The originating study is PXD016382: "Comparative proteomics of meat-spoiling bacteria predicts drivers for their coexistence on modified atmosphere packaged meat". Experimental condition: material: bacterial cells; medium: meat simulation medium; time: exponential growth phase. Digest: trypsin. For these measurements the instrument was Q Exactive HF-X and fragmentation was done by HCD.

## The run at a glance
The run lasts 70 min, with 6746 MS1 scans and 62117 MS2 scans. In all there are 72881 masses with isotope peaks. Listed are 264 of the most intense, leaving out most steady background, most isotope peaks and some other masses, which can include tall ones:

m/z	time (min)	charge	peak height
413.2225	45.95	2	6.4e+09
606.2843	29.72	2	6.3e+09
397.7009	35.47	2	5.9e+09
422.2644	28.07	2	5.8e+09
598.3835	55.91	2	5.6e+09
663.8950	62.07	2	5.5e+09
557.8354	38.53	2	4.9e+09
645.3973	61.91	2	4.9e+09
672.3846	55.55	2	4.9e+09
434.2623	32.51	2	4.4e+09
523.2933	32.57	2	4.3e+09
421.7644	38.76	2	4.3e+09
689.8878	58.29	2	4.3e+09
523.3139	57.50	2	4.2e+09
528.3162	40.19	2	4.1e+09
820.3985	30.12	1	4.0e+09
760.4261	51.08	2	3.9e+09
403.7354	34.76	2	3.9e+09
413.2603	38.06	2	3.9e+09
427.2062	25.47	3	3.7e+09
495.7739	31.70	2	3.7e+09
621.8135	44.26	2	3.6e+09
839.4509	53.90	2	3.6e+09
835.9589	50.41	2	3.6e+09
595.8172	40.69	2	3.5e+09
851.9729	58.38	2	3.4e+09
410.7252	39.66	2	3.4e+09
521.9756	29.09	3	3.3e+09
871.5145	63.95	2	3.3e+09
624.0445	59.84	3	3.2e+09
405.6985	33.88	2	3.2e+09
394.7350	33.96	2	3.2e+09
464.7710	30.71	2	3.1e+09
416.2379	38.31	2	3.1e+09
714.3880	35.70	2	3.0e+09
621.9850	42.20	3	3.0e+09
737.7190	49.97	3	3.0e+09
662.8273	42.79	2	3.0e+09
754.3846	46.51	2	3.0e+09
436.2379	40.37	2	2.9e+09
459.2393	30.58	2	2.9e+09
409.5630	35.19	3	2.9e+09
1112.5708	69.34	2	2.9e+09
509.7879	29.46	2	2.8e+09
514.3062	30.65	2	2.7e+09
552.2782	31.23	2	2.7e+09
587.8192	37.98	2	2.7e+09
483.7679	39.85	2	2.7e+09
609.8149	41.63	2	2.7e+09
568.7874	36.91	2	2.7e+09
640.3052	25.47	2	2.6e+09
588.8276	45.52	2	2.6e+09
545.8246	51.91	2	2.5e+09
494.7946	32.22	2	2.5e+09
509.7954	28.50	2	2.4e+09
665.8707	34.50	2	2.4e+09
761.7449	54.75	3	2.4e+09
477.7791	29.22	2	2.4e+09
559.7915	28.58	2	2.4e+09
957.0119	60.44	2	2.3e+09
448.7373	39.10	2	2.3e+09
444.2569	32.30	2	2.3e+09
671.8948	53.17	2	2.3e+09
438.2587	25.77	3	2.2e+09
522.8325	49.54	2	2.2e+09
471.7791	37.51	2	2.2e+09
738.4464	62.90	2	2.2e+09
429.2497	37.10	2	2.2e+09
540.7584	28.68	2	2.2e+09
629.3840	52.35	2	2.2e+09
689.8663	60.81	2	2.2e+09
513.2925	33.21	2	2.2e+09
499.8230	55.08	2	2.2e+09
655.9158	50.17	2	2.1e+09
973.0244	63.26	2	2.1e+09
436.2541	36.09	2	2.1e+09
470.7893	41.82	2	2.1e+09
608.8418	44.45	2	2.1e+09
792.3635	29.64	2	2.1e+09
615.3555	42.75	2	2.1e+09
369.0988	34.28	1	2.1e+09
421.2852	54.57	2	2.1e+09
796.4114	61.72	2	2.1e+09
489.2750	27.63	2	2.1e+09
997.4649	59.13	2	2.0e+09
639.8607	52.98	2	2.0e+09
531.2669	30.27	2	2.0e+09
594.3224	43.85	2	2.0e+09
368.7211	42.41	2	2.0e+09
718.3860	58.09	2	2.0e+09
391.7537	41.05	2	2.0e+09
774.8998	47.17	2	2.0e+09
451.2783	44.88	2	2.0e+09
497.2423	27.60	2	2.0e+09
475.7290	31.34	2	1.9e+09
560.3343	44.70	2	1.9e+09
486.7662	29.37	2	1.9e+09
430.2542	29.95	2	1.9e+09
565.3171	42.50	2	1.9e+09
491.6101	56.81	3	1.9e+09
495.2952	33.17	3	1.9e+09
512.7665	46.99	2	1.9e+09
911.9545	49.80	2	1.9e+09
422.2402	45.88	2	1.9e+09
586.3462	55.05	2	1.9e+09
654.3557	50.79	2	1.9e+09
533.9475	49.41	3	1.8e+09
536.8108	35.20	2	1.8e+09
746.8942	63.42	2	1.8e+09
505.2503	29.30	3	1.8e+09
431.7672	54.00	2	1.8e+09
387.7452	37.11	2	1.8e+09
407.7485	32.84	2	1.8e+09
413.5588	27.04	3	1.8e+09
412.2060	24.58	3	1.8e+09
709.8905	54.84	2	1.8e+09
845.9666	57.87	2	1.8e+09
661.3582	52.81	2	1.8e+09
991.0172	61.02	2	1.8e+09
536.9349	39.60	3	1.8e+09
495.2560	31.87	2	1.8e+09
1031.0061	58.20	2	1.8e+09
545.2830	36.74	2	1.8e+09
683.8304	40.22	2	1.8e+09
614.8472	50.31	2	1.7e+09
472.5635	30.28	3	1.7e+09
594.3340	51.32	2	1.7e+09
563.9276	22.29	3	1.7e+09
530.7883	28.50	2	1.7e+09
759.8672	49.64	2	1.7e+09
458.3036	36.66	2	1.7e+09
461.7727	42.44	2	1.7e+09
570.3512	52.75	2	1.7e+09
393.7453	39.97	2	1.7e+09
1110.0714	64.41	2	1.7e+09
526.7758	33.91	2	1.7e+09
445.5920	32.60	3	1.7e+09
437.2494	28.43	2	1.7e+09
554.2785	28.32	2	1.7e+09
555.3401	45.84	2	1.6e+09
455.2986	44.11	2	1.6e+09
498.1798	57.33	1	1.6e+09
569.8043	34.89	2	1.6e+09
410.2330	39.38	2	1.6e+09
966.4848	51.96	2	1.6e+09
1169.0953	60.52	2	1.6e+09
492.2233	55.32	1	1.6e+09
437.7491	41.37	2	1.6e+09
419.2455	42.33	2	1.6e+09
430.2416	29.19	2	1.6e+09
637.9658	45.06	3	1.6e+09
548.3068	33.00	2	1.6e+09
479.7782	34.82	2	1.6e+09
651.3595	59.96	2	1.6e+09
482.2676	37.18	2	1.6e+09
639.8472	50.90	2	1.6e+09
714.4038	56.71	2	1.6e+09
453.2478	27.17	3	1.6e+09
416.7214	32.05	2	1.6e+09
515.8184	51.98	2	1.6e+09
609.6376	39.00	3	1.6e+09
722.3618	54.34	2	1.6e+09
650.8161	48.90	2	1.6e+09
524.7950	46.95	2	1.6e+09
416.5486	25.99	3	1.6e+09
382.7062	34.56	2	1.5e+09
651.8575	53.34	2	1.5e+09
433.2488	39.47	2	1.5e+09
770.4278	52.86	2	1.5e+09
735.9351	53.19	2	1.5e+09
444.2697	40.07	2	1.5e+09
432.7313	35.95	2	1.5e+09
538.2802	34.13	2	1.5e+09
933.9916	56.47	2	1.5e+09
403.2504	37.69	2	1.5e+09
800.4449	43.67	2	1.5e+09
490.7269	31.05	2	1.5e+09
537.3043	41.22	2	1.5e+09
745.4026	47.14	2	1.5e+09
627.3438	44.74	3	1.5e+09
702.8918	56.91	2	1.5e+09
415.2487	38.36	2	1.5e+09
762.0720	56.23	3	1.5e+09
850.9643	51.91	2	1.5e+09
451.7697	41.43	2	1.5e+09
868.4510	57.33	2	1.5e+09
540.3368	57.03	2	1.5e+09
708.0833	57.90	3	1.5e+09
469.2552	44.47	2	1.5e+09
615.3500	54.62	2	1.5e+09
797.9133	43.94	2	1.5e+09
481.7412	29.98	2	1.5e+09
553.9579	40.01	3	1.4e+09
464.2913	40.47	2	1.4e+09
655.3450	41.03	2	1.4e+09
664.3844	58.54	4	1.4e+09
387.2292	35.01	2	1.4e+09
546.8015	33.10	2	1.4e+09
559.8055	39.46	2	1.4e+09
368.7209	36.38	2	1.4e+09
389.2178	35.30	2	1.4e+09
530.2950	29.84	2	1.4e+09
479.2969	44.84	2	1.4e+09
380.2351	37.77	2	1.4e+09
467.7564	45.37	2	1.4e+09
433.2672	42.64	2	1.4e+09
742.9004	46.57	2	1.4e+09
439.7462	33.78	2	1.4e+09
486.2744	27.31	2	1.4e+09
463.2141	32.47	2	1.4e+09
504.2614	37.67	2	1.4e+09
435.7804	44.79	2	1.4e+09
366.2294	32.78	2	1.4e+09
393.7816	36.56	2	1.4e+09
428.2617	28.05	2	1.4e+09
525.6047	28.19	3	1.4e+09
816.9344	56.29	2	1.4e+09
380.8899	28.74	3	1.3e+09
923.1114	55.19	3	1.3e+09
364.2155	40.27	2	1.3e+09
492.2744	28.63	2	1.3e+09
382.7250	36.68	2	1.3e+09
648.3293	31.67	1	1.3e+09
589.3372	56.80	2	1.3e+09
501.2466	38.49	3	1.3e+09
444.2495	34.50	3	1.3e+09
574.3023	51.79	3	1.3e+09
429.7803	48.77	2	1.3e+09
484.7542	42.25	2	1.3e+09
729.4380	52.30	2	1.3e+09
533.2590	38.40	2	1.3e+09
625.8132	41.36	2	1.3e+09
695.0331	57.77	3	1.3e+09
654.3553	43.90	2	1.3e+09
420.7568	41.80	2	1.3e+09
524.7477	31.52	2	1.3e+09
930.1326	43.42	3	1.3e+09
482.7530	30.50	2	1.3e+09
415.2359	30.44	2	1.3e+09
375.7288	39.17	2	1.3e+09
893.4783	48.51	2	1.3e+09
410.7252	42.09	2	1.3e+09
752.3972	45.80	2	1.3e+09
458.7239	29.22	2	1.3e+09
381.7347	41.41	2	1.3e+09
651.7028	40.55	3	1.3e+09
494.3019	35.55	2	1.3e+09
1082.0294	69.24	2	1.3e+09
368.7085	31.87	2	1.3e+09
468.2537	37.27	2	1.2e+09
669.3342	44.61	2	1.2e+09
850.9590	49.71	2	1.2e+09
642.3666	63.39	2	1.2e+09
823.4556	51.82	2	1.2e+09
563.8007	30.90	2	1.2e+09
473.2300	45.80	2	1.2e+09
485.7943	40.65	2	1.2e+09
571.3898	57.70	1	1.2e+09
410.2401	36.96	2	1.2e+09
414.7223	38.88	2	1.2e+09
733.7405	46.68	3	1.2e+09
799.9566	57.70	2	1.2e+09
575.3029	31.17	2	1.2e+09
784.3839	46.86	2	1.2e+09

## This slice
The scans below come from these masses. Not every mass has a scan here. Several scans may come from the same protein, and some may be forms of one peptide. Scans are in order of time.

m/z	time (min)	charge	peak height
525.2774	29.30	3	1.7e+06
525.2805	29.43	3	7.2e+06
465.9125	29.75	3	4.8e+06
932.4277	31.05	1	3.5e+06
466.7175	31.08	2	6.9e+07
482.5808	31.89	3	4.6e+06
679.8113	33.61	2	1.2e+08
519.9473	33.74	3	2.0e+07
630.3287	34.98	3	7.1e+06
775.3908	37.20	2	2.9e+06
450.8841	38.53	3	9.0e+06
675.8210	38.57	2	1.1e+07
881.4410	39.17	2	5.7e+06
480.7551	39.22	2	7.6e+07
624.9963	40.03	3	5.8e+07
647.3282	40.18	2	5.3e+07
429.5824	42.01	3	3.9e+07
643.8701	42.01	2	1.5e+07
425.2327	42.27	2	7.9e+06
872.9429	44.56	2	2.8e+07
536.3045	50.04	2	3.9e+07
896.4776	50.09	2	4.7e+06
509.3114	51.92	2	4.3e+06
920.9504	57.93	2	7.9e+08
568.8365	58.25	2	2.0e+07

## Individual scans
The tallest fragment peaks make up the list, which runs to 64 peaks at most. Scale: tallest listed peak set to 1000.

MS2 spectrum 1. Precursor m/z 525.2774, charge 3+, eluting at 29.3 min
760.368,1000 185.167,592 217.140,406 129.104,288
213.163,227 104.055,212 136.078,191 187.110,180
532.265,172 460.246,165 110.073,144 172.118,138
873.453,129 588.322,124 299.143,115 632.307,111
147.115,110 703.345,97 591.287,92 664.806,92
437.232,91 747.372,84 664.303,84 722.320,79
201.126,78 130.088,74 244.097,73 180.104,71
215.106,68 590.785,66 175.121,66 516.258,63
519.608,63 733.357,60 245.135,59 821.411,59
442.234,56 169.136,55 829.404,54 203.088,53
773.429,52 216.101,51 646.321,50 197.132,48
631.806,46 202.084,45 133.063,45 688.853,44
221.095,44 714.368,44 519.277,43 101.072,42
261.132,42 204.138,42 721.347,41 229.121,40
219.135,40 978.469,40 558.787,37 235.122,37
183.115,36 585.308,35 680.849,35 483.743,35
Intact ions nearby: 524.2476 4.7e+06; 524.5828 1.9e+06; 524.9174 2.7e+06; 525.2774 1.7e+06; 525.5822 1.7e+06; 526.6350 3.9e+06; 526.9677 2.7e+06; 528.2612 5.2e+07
Identified fragments:
imm M: 104.055
imm H: 110.073
y6: 747.372
y1: 175.121
precursor-H2O³⁺+i: 519.608
y5: 646.321
precursor-H2O³⁺: 519.277
Peptide call: KLM(ox)STIHTIDNER
Posterior probability: 90%
From: Cation-translocating P-type ATPase (MX635_01155, A0A2R8A326)

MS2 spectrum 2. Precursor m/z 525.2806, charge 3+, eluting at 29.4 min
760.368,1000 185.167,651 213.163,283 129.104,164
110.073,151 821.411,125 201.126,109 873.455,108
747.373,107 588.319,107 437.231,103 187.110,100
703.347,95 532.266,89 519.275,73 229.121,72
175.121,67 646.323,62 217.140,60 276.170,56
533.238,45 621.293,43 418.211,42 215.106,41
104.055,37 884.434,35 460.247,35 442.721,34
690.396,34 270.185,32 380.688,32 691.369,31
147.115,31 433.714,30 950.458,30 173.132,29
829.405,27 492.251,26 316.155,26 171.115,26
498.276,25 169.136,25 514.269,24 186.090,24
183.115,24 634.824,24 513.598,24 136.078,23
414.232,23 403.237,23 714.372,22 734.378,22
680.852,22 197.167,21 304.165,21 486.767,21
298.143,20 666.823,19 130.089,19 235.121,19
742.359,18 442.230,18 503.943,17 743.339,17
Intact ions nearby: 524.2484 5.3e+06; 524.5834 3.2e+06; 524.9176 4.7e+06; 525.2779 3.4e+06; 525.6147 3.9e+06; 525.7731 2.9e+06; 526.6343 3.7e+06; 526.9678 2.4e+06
Same precursor as scan 1 and at about the same time. The peaks in common include scan 1's y1, y5 and y6.
Identified fragments:
imm H: 110.073
y6: 747.373
precursor-H2O³⁺: 519.275
y1: 175.121
y5: 646.323
y4: 533.238
y3: 418.211
imm M: 104.055
y7: 884.434
y7²⁺: 442.721
b6: 690.396
y7-H2O²⁺: 433.714
y11-CH4SO²⁺: 634.824
b7²⁺: 414.232
y2: 304.165
y11²⁺: 666.823
precursor-CH4SO³⁺: 503.943
Peptide call: KLM(ox)STIHTIDNER
Posterior probability: 99%
From: Cation-translocating P-type ATPase (MX635_01155, A0A2R8A326)

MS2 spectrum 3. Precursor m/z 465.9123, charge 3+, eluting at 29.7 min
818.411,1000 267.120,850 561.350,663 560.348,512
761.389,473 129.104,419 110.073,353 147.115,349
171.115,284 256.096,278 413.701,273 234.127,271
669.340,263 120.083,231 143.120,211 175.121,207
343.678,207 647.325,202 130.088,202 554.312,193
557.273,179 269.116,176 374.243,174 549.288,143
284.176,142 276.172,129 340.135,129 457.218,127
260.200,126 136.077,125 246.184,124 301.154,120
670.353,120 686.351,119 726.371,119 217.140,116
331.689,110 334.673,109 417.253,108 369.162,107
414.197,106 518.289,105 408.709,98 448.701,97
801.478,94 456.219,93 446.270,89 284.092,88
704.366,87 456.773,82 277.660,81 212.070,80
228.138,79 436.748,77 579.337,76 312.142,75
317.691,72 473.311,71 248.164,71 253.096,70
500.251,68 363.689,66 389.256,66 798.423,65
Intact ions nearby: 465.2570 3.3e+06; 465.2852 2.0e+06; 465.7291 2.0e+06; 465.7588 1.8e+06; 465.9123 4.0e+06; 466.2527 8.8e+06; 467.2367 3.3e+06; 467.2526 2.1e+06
Identified fragments:
y1-H2O: 129.104
imm H: 110.073
y1: 147.115
y1-NH3: 130.088
y5: 557.273
y2: 284.176
b7: 726.371
b6: 579.337
b7²⁺: 363.689
Peptide call: AGIHTVM(ox)ITGDHK
Posterior probability: 90%
From: Cation-translocating P-type ATPase (MX635_01155, A0A2R8A326)
Looks chimeric with: LGGGEEITR (2+, m/z 466.25): b2 171.115, y1 175.121, b3 228.138, y2 276.172, y3 389.256, y6 704.366, y7 761.389, y8 818.411

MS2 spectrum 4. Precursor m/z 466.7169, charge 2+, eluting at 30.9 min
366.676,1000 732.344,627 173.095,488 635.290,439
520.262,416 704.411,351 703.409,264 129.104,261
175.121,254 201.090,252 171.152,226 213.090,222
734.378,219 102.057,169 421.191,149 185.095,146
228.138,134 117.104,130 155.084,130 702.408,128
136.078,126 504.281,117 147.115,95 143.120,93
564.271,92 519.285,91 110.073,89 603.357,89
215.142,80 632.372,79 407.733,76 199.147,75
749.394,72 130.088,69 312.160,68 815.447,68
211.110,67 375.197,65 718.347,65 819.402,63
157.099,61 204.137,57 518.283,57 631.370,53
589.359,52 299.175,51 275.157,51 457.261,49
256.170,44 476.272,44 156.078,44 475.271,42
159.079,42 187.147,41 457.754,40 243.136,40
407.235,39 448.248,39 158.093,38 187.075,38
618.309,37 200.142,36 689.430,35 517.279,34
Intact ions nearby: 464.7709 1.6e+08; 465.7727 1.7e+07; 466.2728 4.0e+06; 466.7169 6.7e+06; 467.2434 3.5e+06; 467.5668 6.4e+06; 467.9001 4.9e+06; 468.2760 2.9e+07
Identified fragments:
y6²⁺: 366.676
y6: 732.344
a2: 173.095
y5: 635.290
y4: 520.262
y1: 175.121
b2: 201.090
internal PD: 213.090
imm E: 102.057
y3: 421.191
internal PD-CO: 185.095
internal PDV: 312.160
y1-NH3: 158.093
Peptide call: AEPDVMDR
Posterior probability: 99%
From: Cation-translocating P-type ATPase (MX635_01155, A0A2R8A326)

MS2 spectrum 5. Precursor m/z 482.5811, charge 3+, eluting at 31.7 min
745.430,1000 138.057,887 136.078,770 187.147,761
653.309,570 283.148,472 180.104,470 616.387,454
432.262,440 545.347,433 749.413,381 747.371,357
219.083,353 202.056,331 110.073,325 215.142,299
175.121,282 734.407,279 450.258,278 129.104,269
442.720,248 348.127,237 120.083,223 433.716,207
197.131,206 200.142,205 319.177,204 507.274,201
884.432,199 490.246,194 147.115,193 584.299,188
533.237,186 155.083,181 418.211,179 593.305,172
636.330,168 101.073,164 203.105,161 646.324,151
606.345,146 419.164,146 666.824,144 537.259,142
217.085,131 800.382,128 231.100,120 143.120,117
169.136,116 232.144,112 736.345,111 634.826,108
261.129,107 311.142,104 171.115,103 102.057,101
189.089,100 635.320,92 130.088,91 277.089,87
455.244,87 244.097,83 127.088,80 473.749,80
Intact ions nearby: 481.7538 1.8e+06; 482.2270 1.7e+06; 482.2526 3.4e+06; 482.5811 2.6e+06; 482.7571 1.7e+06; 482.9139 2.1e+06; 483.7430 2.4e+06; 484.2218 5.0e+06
Compared with scan 1, this peptide measures about 128.09 Da lighter. Shared peaks include that scan's y1, y5 and y6.
Identified fragments:
y6: 747.371
imm H: 110.073
y1: 175.121
y7²⁺: 442.720
y7-H2O²⁺: 433.716
b2-CH4SO: 197.131
y7: 884.432
y10-H2O²⁺: 584.299
y4: 533.237
y3: 418.211
y10²⁺: 593.305
y5: 646.324
y11²⁺: 666.824
y11-CH4SO²⁺: 634.826
b2: 261.129
imm E: 102.057
Peptide call: LM(ox)STIHTIDNER
Posterior probability: 99%
From: Cation-translocating P-type ATPase (MX635_01155, A0A2R8A326)

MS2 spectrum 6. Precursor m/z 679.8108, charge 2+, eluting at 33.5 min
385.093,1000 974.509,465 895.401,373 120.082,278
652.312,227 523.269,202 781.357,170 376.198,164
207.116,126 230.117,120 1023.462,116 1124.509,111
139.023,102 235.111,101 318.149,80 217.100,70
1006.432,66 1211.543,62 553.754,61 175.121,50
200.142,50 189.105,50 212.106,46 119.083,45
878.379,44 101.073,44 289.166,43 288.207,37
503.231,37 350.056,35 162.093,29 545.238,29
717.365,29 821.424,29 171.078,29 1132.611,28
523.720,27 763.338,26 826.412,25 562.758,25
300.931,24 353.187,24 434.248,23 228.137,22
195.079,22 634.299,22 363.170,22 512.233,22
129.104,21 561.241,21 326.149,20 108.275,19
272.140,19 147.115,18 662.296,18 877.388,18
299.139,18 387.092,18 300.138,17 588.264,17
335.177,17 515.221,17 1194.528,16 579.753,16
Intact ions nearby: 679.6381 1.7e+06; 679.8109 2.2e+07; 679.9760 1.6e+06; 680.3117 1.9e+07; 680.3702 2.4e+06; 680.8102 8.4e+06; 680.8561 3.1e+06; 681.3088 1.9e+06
Identified fragments:
y7: 895.401
imm F: 120.082
y5: 652.312
y4: 523.269
y6: 781.357
y3: 376.198
a2: 207.116
internal TQ: 230.117
y8: 1023.462
y9: 1124.509
b2: 235.111
b3-H2O: 318.149
b2-H2O: 217.100
y8-NH3: 1006.432
y10: 1211.543
y9-H2O²⁺: 553.754
y1: 175.121
internal TQ-H2O: 212.106
y7-NH3: 878.379
imm Q: 101.073
y2: 289.166
y8-H2O²⁺: 503.231
y9²⁺: 562.758
y5-H2O: 634.299
y8²⁺: 512.233
b5-NH3: 561.241
y2-NH3: 272.140
y7-H2O: 877.388
Peptide call: FSTQNEEFSNR
Posterior probability: 99%
From: Cation-translocating P-type ATPase (MX635_01155, A0A2R8A326)

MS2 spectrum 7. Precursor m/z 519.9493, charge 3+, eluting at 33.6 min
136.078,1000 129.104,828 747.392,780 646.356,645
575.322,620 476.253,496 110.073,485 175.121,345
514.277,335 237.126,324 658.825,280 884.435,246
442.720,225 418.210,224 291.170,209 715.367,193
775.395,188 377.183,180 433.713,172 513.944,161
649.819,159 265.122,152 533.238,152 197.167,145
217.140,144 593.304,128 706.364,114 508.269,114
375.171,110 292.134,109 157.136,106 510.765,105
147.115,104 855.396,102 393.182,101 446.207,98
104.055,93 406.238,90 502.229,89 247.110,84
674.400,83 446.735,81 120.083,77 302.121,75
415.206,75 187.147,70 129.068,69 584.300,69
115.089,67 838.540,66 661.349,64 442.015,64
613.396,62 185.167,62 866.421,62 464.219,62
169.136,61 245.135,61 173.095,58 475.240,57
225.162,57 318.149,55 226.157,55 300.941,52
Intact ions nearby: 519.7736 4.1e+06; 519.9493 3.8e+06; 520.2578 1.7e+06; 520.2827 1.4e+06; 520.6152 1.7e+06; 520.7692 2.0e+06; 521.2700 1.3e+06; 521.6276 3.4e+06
Compared with scan 2, this peptide measures about 15.99 Da lighter. Shared peaks include that scan's y1, y3, y4, y7 and y7²⁺. Shifted by that mass, divided by the ion's charge: scan 2's b6 to 674.400, b7²⁺ to 406.238, y11²⁺ to 658.825.
Identified fragments:
imm H: 110.073
y1: 175.121
y11²⁺: 658.825
y7: 884.435
y7²⁺: 442.720
y3: 418.210
y12²⁺: 715.367
y7-H2O²⁺: 433.713
precursor-H2O³⁺: 513.944
y11-H2O²⁺: 649.819
y4: 533.238
y10²⁺: 593.304
y12-H2O²⁺: 706.364
imm M: 104.055
b7²⁺: 406.238
b6: 674.400
y10-H2O²⁺: 584.300
y7-H2O: 866.421
b2-NH3: 225.162
Peptide call: KLMSTIHTIDNER
Posterior probability: 99%
From: Cation-translocating P-type ATPase (MX635_01155, A0A2R8A326)

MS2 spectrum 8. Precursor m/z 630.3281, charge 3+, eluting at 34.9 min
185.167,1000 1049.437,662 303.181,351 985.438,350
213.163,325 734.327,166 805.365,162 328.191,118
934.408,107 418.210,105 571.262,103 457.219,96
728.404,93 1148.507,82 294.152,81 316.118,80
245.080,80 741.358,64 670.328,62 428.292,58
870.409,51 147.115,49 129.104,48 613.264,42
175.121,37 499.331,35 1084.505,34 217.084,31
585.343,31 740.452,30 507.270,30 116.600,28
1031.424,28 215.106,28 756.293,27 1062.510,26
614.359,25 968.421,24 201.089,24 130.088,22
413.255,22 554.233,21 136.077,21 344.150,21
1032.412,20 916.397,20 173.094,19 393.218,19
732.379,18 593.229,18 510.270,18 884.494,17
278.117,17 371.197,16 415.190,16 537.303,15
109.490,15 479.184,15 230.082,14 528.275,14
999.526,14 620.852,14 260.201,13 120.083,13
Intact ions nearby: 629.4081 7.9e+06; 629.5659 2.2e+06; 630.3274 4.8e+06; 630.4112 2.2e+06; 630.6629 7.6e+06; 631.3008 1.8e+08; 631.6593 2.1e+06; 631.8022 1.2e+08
Identified fragments:
y7: 728.404
y4: 428.292
y1: 147.115
y1-H2O: 129.104
y5: 499.331
b6: 585.343
b11: 1062.510
y6: 614.359
y1-NH3: 130.088
b4: 413.255
b7: 732.379
y9: 884.494
y10: 999.526
y2: 260.201
Peptide call: KGNITAM(ox)TGDGVNDAPALK
Posterior probability: 90%
From: Cation-translocating P-type ATPase (MX635_01155, A0A2R8A326)
Looks chimeric with: LVDEAYNYM(ox)K (2+, m/z 631.30): b2 213.163, y2 294.152, b3 328.191, y3 457.219, b5 528.275, y4 571.262, y5 734.327, y6 805.365, y7 934.408, y8 1049.437, y9 1148.507

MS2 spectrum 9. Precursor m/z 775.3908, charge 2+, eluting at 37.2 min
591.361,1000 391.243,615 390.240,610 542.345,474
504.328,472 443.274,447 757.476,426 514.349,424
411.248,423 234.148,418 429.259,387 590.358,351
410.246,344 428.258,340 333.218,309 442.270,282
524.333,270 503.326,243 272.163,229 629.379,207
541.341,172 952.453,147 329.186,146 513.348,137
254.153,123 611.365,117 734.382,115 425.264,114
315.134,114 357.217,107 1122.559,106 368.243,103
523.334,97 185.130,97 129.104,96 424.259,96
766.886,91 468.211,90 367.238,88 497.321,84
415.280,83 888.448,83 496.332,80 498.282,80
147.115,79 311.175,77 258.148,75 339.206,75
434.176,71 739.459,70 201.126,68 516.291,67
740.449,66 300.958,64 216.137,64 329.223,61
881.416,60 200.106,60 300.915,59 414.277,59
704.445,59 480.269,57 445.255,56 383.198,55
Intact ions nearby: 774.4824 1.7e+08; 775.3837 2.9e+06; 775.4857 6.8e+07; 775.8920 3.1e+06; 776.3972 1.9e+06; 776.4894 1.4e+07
Identified fragments:
y10: 952.453
y8: 734.382
b3: 315.134
y12: 1122.559
y1-H2O: 129.104
b5-NH3: 468.211
y10-CH4SO: 888.448
y1: 147.115
y2-NH3: 201.126
y9: 881.416
b2: 200.106
Peptide call: QADIGIAM(ox)GSGTDVAK
Posterior probability: 90%
From: Cation-translocating P-type ATPase (MX635_01155, A0A2R8A326)

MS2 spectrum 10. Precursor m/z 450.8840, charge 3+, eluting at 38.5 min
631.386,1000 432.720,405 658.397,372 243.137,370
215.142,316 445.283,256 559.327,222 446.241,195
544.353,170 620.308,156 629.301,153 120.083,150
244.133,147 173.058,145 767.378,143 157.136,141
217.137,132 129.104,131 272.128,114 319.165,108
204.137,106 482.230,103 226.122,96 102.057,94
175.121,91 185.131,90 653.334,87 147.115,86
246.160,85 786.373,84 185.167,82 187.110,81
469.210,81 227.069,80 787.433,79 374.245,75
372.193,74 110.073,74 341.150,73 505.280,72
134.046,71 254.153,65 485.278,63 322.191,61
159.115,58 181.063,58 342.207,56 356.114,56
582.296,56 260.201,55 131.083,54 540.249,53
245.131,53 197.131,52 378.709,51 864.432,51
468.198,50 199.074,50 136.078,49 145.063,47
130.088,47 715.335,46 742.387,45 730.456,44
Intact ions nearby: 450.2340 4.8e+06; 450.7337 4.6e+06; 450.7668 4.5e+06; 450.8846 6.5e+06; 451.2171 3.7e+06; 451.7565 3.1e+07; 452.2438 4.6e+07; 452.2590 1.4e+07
Identified fragments:
y7²⁺: 432.720
y5: 620.308
imm F: 120.083
y6: 767.378
y1-H2O: 129.104
a1: 102.057
y1: 147.115
b2-H2O: 227.069
y4: 505.280
b3-H2O: 356.114
y7: 864.432
y1-NH3: 130.088
Peptide call: EDELPFDSDRK
Posterior probability: 99%
From: Cation-translocating P-type ATPase (MX635_01155, A0A2R8A326)
Looks chimeric with: LEVIAEAR (2+, m/z 450.77): y1 175.121, b2 243.137, y2 246.160, b3 342.207, y4 446.241, y5 559.327, y6 658.397

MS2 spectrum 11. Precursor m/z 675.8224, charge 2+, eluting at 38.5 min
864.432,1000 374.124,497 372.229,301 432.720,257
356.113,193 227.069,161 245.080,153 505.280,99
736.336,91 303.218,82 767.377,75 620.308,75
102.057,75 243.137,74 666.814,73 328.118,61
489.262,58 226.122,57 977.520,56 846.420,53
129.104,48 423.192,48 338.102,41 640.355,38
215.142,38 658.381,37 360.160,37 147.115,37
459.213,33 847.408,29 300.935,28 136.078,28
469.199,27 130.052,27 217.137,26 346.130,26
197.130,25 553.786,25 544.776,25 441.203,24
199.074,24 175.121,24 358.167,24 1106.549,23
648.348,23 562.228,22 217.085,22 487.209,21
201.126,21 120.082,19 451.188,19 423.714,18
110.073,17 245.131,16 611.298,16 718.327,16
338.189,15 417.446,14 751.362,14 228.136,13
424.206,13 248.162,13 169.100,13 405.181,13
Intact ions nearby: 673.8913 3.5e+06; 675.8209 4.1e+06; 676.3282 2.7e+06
The same neutral mass as scan 10, at another charge and at about the same time. Shared peaks include that scan's y1, y4, y5, y6, y7 and y7²⁺.
Identified fragments:
y7: 864.432
b3: 374.124
y7²⁺: 432.720
b3-H2O: 356.113
b2-H2O: 227.069
b2: 245.080
y4: 505.280
y2: 303.218
y6: 767.377
y5: 620.308
a1: 102.057
internal EL: 243.137
precursor-H2O²⁺: 666.814
y8²⁺: 489.262
y8: 977.520
y7-H2O: 846.420
y1-H2O: 129.104
internal EL-CO: 215.142
internal PFD: 360.160
y1: 147.115
a4: 459.213
y7-NH3: 847.408
b4-H2O: 469.199
internal PF-CO: 217.137
a3: 346.130
y9²⁺: 553.786
y9-H2O²⁺: 544.776
internal DEL: 358.167
a2: 217.085
b4: 487.209
imm F: 120.082
y7-H2O²⁺: 423.714
internal PF: 245.131
y10²⁺: 611.298
internal PFDSDR: 718.327
y7-NH3²⁺: 424.206
Peptide call: EDELPFDSDRK
Posterior probability: 99%
From: Cation-translocating P-type ATPase (MX635_01155, A0A2R8A326)

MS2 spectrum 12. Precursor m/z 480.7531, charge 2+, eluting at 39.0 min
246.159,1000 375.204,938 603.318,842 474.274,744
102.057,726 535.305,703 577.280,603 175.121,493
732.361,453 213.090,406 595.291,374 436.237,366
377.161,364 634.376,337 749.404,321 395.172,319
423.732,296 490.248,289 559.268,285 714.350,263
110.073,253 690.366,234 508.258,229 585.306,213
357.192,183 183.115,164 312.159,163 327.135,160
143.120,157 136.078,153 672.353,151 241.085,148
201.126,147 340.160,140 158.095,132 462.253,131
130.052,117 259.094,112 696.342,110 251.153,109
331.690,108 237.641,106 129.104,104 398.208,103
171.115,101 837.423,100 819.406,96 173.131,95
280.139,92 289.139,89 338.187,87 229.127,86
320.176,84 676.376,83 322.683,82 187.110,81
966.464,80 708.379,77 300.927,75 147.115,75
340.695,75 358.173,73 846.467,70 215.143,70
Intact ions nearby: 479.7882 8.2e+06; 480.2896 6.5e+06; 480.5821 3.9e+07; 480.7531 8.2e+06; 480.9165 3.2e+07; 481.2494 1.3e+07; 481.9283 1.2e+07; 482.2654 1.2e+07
Identified fragments:
y6²⁺: 375.204
y4: 535.305
y1: 175.121
y3: 436.237
y5: 634.376
y6: 749.404
y7²⁺: 423.732
internal PDV: 312.159
b4: 327.135
y1-NH3: 158.095
Peptide call: GGPDVVFNR
Posterior probability: 99%
From: Cation-translocating P-type ATPase (MX635_01155, A0A2R8A326)

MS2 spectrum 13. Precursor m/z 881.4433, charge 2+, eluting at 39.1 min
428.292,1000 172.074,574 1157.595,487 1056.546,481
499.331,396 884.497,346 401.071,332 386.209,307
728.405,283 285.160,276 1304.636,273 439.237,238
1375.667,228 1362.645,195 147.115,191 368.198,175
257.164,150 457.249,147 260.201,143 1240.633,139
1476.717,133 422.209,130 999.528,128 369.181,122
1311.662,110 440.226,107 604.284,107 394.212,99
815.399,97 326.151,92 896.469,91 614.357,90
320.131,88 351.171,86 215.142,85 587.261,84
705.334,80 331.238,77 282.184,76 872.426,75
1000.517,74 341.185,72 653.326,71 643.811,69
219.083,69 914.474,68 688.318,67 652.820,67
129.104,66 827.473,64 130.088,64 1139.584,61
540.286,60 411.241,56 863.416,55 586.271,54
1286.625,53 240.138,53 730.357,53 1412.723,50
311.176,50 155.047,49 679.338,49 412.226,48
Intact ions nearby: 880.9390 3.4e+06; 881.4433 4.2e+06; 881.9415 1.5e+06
Identified fragments:
y4: 428.292
b2: 172.074
y12: 1157.595
y11: 1056.546
y5: 499.331
y9: 884.497
b4: 386.209
y7: 728.405
b3: 285.160
y13: 1304.636
b5-H2O: 439.237
y14: 1375.667
y1: 147.115
b4-H2O: 368.198
a3: 257.164
b5: 457.249
y2: 260.201
y13-CH4SO: 1240.633
y15: 1476.717
y10: 999.528
b4-NH3: 369.181
b6: 604.284
y6: 614.357
internal TAM(ox): 320.131
internal IT: 215.142
b6-NH3: 587.261
b7: 705.334
y3: 331.238
internal PAL: 282.184
precursor-NH3²⁺: 872.426
y13²⁺+i: 653.326
y13-H2O²⁺: 643.811
internal AM(ox): 219.083
y13²⁺: 652.820
y1-H2O: 129.104
y8: 827.473
y1-NH3: 130.088
y12-H2O: 1139.584
b6-CH4SO: 540.286
b6-H2O: 586.271
y13-H2O: 1286.625
internal APA: 240.138
y15-NH3²⁺: 730.357
y15-CH4SO: 1412.723
b2-NH3: 155.047
y14-H2O²⁺: 679.338
Peptide call: GNITAM(ox)TGDGVNDAPALK isolated at M+1
Posterior probability: 99%
From: Cation-translocating P-type ATPase (MX635_01155, A0A2R8A326)

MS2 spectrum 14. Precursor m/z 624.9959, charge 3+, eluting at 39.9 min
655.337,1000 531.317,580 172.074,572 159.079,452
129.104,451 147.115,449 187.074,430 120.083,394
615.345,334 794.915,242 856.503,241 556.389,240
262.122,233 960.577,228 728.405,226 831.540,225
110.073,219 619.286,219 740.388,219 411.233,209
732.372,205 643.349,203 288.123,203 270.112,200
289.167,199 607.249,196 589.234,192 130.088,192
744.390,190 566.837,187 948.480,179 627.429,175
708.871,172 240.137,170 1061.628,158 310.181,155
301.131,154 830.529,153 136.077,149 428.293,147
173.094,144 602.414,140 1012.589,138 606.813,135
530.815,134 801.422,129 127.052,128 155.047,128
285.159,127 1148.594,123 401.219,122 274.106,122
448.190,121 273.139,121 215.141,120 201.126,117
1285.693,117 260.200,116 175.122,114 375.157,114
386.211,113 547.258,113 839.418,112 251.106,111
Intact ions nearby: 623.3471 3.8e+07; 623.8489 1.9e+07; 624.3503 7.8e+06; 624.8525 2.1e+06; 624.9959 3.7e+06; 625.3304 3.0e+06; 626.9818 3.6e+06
Identified fragments: none made
Peptide call: not identified

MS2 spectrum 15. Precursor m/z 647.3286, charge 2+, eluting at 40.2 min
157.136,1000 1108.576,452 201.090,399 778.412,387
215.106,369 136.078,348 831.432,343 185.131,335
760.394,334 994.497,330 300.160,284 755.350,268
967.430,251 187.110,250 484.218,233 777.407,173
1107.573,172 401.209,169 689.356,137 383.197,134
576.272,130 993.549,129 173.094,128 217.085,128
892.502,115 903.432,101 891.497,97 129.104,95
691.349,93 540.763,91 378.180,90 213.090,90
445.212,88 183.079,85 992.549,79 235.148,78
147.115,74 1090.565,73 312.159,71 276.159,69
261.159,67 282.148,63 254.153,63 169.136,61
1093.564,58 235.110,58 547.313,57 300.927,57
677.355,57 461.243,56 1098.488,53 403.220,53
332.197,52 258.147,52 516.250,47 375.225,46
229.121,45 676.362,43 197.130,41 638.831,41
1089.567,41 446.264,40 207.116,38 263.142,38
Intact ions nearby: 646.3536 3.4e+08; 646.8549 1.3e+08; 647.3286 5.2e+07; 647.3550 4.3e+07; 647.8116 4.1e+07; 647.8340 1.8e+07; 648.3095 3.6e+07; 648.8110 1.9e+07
Identified fragments:
b2: 201.090
imm Y: 136.078
y8: 831.432
y7: 760.394
y9: 994.497
b3: 300.160
y6: 689.356
y5: 576.272
a2: 173.094
y1-H2O: 129.104
b4-H2O: 445.212
b2-H2O: 183.079
y1: 147.115
y2: 261.159
b3-H2O: 282.148
y10: 1093.564
y4: 461.243
y3: 332.197
b5-H2O: 516.250
Peptide call: EAVYAAIDEANK
Posterior probability: 99%
From: Cation-translocating P-type ATPase (MX635_01155, A0A2R8A326)
Looks chimeric with: AIDTITETAVEK (2+, m/z 645.85): b2 185.131, y2 276.159, b4 401.209, y4 446.264, y5 547.313, y6 676.362, y7 777.407

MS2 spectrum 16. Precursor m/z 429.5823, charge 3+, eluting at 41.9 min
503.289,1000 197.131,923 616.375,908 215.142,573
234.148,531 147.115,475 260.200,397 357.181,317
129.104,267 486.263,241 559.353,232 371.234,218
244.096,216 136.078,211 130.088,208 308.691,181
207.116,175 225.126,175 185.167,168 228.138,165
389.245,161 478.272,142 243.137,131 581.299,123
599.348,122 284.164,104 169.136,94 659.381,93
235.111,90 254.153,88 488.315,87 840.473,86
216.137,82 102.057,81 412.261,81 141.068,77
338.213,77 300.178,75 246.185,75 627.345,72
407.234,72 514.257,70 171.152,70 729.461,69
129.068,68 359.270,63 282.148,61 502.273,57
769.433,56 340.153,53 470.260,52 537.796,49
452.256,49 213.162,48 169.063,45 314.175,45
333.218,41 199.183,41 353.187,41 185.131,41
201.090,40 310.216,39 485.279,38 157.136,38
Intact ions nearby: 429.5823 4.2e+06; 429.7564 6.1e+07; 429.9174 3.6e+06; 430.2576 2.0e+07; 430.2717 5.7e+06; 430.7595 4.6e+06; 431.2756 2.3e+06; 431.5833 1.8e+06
Identified fragments:
y2: 234.148
y1: 147.115
y1-H2O: 129.104
imm Y: 136.078
y1-NH3: 130.088
a2: 185.167
y4: 478.272
y7: 840.473
y2-H2O: 216.137
y8²⁺: 502.273
y6: 769.433
y9²⁺: 537.796
b2: 213.162
Peptide call: VLAYAYKPFSK
Posterior probability: 99%
From: Cation-translocating P-type ATPase (MX635_01155, A0A2R8A326)

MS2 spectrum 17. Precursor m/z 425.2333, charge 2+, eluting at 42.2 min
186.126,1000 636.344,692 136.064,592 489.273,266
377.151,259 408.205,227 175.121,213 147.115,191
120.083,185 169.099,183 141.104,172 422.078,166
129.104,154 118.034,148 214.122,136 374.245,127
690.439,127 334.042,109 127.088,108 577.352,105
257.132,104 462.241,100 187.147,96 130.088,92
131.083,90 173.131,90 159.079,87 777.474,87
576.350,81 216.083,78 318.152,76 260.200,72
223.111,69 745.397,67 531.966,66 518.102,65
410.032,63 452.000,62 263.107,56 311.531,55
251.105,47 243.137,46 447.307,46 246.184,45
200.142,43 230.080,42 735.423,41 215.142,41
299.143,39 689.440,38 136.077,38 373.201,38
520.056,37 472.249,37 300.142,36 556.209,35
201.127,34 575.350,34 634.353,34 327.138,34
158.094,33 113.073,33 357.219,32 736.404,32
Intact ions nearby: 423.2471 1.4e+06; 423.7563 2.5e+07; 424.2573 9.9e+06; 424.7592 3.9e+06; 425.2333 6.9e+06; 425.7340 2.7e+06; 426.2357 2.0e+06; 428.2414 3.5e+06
Identified fragments:
a2: 186.126
y5: 636.344
y4: 489.273
internal FDN: 377.151
y1: 147.115
imm F: 120.083
y1-H2O: 129.104
b2: 214.122
y3: 374.245
y1-NH3: 130.088
y2: 260.200
y4-NH3: 472.249
y3-NH3: 357.219
Peptide call: NVFDNIK
Posterior probability: 99%
From: Cation-translocating P-type ATPase (MX635_01155, A0A2R8A326)

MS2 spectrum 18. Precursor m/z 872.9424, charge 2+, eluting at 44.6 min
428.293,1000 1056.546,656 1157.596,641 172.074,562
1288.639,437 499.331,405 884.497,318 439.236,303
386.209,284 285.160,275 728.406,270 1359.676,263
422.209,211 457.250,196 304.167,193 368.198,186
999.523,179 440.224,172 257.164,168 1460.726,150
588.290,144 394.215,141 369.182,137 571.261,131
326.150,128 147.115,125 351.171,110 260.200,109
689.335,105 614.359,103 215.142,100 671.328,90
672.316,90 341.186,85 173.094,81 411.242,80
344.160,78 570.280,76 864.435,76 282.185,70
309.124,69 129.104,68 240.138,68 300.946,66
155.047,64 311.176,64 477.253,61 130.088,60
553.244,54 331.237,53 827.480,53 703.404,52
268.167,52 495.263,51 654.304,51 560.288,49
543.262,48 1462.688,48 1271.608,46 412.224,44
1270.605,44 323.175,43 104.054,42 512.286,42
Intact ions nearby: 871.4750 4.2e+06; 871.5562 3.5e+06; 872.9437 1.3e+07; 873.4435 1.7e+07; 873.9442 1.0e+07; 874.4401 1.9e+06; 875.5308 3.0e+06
Relative to scan 8, this peptide measures about 144.09 Da lighter. Shared peaks include that scan's y1, y2, y4, y5, y6, y7, y9 and y10. Moved by the same mass: scan 8's b7 to 588.290 (b6 here).
Identified fragments:
y4: 428.293
y11: 1056.546
y12: 1157.596
b2: 172.074
y13: 1288.639
y5: 499.331
y9: 884.497
b5-H2O: 439.236
b4: 386.209
b3: 285.160
y7: 728.406
y14: 1359.676
b5: 457.250
b4-H2O: 368.198
y10: 999.523
b5-NH3: 440.224
a3: 257.164
y15: 1460.726
b6: 588.290
b4-NH3: 369.182
b6-NH3: 571.261
y1: 147.115
y2: 260.200
b7: 689.335
y6: 614.359
internal IT: 215.142
b7-H2O: 671.328
b7-NH3: 672.316
internal TA: 173.094
b6-H2O: 570.280
precursor-NH3²⁺: 864.435
internal PAL: 282.185
y1-H2O: 129.104
internal APA: 240.138
b2-NH3: 155.047
y1-NH3: 130.088
y3: 331.237
y8: 827.480
y13-NH3: 1271.608
imm M: 104.054
Peptide call: GNITAMTGDGVNDAPALK
Posterior probability: 99%
From: Cation-translocating P-type ATPase (MX635_01155, A0A2R8A326)

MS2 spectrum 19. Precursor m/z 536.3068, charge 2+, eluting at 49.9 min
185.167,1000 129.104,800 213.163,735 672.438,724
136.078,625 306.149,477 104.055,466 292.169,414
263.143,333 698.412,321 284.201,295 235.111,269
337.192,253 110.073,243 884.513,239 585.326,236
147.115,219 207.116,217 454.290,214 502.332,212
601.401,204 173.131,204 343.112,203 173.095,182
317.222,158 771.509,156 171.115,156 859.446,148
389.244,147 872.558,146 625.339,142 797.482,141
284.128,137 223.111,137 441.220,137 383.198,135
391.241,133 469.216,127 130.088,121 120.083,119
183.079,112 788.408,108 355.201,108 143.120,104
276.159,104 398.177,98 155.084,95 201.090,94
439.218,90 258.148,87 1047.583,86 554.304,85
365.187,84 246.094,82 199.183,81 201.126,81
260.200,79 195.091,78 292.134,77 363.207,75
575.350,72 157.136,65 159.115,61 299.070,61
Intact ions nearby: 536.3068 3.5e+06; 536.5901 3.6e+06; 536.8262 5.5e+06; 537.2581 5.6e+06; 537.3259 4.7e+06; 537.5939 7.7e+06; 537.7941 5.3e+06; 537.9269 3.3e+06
Compared with scan 16, this peptide measures about 215.13 Da lighter. The peaks in common include scan 16's b2. Shifted by that mass: that scan's y4 to 263.143 (y2 here), y6 to 554.304 (y4 here), y7 to 625.339 (y5 here).
Identified fragments:
a2: 185.167
b2: 213.163
imm Y: 136.078
internal AYA: 306.149
y2: 263.143
b3: 284.201
y7: 859.446
y5: 625.339
y3: 391.241
internal AYAY: 469.216
imm F: 120.083
y6: 788.408
internal YAY: 398.177
y4: 554.304
internal AYK: 363.207
Peptide call: VLAYAYKPF
Posterior probability: 99%
From: Cation-translocating P-type ATPase (MX635_01155, A0A2R8A326)

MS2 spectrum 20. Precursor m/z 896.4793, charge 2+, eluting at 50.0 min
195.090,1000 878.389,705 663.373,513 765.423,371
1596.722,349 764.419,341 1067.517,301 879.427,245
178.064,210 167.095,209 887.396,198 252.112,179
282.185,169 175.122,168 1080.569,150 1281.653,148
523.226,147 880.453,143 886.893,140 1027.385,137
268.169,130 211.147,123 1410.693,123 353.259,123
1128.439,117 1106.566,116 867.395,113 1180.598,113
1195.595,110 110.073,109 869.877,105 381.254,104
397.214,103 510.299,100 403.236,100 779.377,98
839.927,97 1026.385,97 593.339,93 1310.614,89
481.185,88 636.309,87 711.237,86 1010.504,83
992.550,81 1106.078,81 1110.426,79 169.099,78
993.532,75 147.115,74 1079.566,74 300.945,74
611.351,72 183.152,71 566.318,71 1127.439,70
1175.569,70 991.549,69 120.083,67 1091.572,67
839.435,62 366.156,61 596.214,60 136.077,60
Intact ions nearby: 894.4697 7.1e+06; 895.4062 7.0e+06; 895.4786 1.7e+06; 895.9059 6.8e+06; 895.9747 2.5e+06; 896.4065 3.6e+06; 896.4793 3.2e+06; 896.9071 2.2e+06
Identified fragments:
y10: 1067.517
b3: 282.185
y12: 1281.653
y4: 523.226
b2: 211.147
y13: 1410.693
a4: 353.259
y11: 1180.598
b4: 381.254
b5: 510.299
b6-H2O: 593.339
y5: 636.309
y9: 1010.504
y1: 147.115
b6: 611.351
a2: 183.152
y16²⁺: 839.435
Peptide call: LPAVETLGSTSVIC(cam)TDK isolated at M+1
Posterior probability: 99%
From: Cation-translocating P-type ATPase (MX635_01155, A0A2R8A326)

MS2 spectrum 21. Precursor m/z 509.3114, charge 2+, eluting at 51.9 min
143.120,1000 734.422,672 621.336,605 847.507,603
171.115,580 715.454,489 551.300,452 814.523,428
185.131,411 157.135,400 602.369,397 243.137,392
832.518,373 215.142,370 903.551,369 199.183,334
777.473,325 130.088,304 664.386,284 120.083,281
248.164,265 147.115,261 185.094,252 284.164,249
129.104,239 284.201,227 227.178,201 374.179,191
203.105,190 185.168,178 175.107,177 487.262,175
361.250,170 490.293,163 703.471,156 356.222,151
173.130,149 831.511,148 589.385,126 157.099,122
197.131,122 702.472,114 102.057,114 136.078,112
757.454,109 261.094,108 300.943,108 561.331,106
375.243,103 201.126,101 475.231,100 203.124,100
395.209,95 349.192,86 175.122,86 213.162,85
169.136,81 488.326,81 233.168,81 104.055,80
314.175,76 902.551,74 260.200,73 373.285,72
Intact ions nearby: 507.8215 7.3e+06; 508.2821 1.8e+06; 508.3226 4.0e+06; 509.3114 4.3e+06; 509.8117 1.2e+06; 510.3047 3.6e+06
Identified fragments:
a2: 143.120
y6: 734.422
y5: 621.336
y7: 847.507
b2: 171.115
y1-NH3: 130.088
y2: 248.164
y1: 147.115
y1-H2O: 129.104
b3: 284.201
internal LME: 374.179
internal ILME: 487.262
y3: 361.250
y4: 490.293
imm E: 102.057
internal MEIT: 475.231
imm M: 104.055
Peptide call: AVILMEITK
Posterior probability: 99%
From: Cation-translocating P-type ATPase (MX635_01155, A0A2R8A326)

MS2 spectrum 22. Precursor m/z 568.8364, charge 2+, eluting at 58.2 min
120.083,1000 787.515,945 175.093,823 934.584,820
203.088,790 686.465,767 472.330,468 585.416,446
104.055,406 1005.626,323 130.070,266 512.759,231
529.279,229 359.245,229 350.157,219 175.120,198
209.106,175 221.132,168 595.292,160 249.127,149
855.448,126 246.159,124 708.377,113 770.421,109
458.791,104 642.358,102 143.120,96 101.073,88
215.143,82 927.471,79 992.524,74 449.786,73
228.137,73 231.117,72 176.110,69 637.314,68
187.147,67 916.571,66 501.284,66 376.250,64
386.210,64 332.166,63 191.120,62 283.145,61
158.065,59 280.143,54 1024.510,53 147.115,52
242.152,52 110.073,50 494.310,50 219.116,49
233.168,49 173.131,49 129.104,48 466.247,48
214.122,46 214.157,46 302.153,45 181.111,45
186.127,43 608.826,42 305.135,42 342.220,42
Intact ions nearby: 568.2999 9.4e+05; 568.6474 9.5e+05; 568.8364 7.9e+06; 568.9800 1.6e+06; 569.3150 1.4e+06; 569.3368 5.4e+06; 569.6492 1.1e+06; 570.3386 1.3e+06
Identified fragments:
imm F: 120.083
y7: 787.515
a2: 175.093
y8: 934.584
b2: 203.088
y6: 686.465
y4: 472.330
y5: 585.416
imm M: 104.055
y9: 1005.626
y3: 359.245
b3: 350.157
y1: 175.120
internal FT-CO: 221.132
internal FT: 249.127
y2: 246.159
y8-H2O²⁺: 458.791
internal TL: 215.143
internal FT-H2O: 231.117
internal TL-CO: 187.147
y8-H2O: 916.571
internal AF-CO: 191.120
y9-H2O²⁺: 494.310
internal AF: 219.116
y3-NH3: 342.220
Peptide call: MAFTTLILAR
Posterior probability: 99%
From: Cation-translocating P-type ATPase (MX635_01155, A0A2R8A326)

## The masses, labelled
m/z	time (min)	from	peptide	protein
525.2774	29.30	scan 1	KLM(ox)STIHTIDNER	Cation-translocating P-type ATPase (A0A2R8A326)
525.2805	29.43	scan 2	KLM(ox)STIHTIDNER	Cation-translocating P-type ATPase (A0A2R8A326)
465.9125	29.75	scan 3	AGIHTVM(ox)ITGDHK	Cation-translocating P-type ATPase (A0A2R8A326)
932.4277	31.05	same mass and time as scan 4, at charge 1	AEPDVMDR	Cation-translocating P-type ATPase (A0A2R8A326)
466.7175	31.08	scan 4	AEPDVMDR	Cation-translocating P-type ATPase (A0A2R8A326)
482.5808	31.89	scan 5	LM(ox)STIHTIDNER	Cation-translocating P-type ATPase (A0A2R8A326)
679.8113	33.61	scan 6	FSTQNEEFSNR	Cation-translocating P-type ATPase (A0A2R8A326)
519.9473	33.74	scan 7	KLMSTIHTIDNER	Cation-translocating P-type ATPase (A0A2R8A326)
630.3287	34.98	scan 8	KGNITAM(ox)TGDGVNDAPALK	Cation-translocating P-type ATPase (A0A2R8A326)
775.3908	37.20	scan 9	QADIGIAM(ox)GSGTDVAK	Cation-translocating P-type ATPase (A0A2R8A326)
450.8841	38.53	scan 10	EDELPFDSDRK	Cation-translocating P-type ATPase (A0A2R8A326)
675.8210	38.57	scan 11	EDELPFDSDRK	Cation-translocating P-type ATPase (A0A2R8A326)
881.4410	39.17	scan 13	GNITAM(ox)TGDGVNDAPALK isolated at M+1	Cation-translocating P-type ATPase (A0A2R8A326)
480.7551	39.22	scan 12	GGPDVVFNR	Cation-translocating P-type ATPase (A0A2R8A326)
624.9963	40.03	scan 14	no label	-
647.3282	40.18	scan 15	EAVYAAIDEANK	Cation-translocating P-type ATPase (A0A2R8A326)
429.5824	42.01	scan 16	VLAYAYKPFSK	Cation-translocating P-type ATPase (A0A2R8A326)
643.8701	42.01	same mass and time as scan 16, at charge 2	VLAYAYKPFSK	Cation-translocating P-type ATPase (A0A2R8A326)
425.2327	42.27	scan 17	NVFDNIK	Cation-translocating P-type ATPase (A0A2R8A326)
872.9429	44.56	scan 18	GNITAMTGDGVNDAPALK	Cation-translocating P-type ATPase (A0A2R8A326)
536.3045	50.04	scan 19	VLAYAYKPF	Cation-translocating P-type ATPase (A0A2R8A326)
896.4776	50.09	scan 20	LPAVETLGSTSVIC(cam)TDK isolated at M+1	Cation-translocating P-type ATPase (A0A2R8A326)
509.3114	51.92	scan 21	AVILMEITK	Cation-translocating P-type ATPase (A0A2R8A326)
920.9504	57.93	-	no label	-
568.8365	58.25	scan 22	MAFTTLILAR	Cation-translocating P-type ATPase (A0A2R8A326)

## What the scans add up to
- Scans 1, 2, 3, 4, 5, 6, 7, 8, 9, 10, 11, 12, 13, 15, 16, 17, 18, 19, 20, 21 and 22: 17 peptides of Cation-translocating P-type ATPase (MX635_01155, A0A2R8A326). These scans cover residues 318-334, 420-442, 448-456, 477-487, 491-501, 527-551, 612-646, 670-676, 730-737, 784-793 and 862-870 of its 877 residues.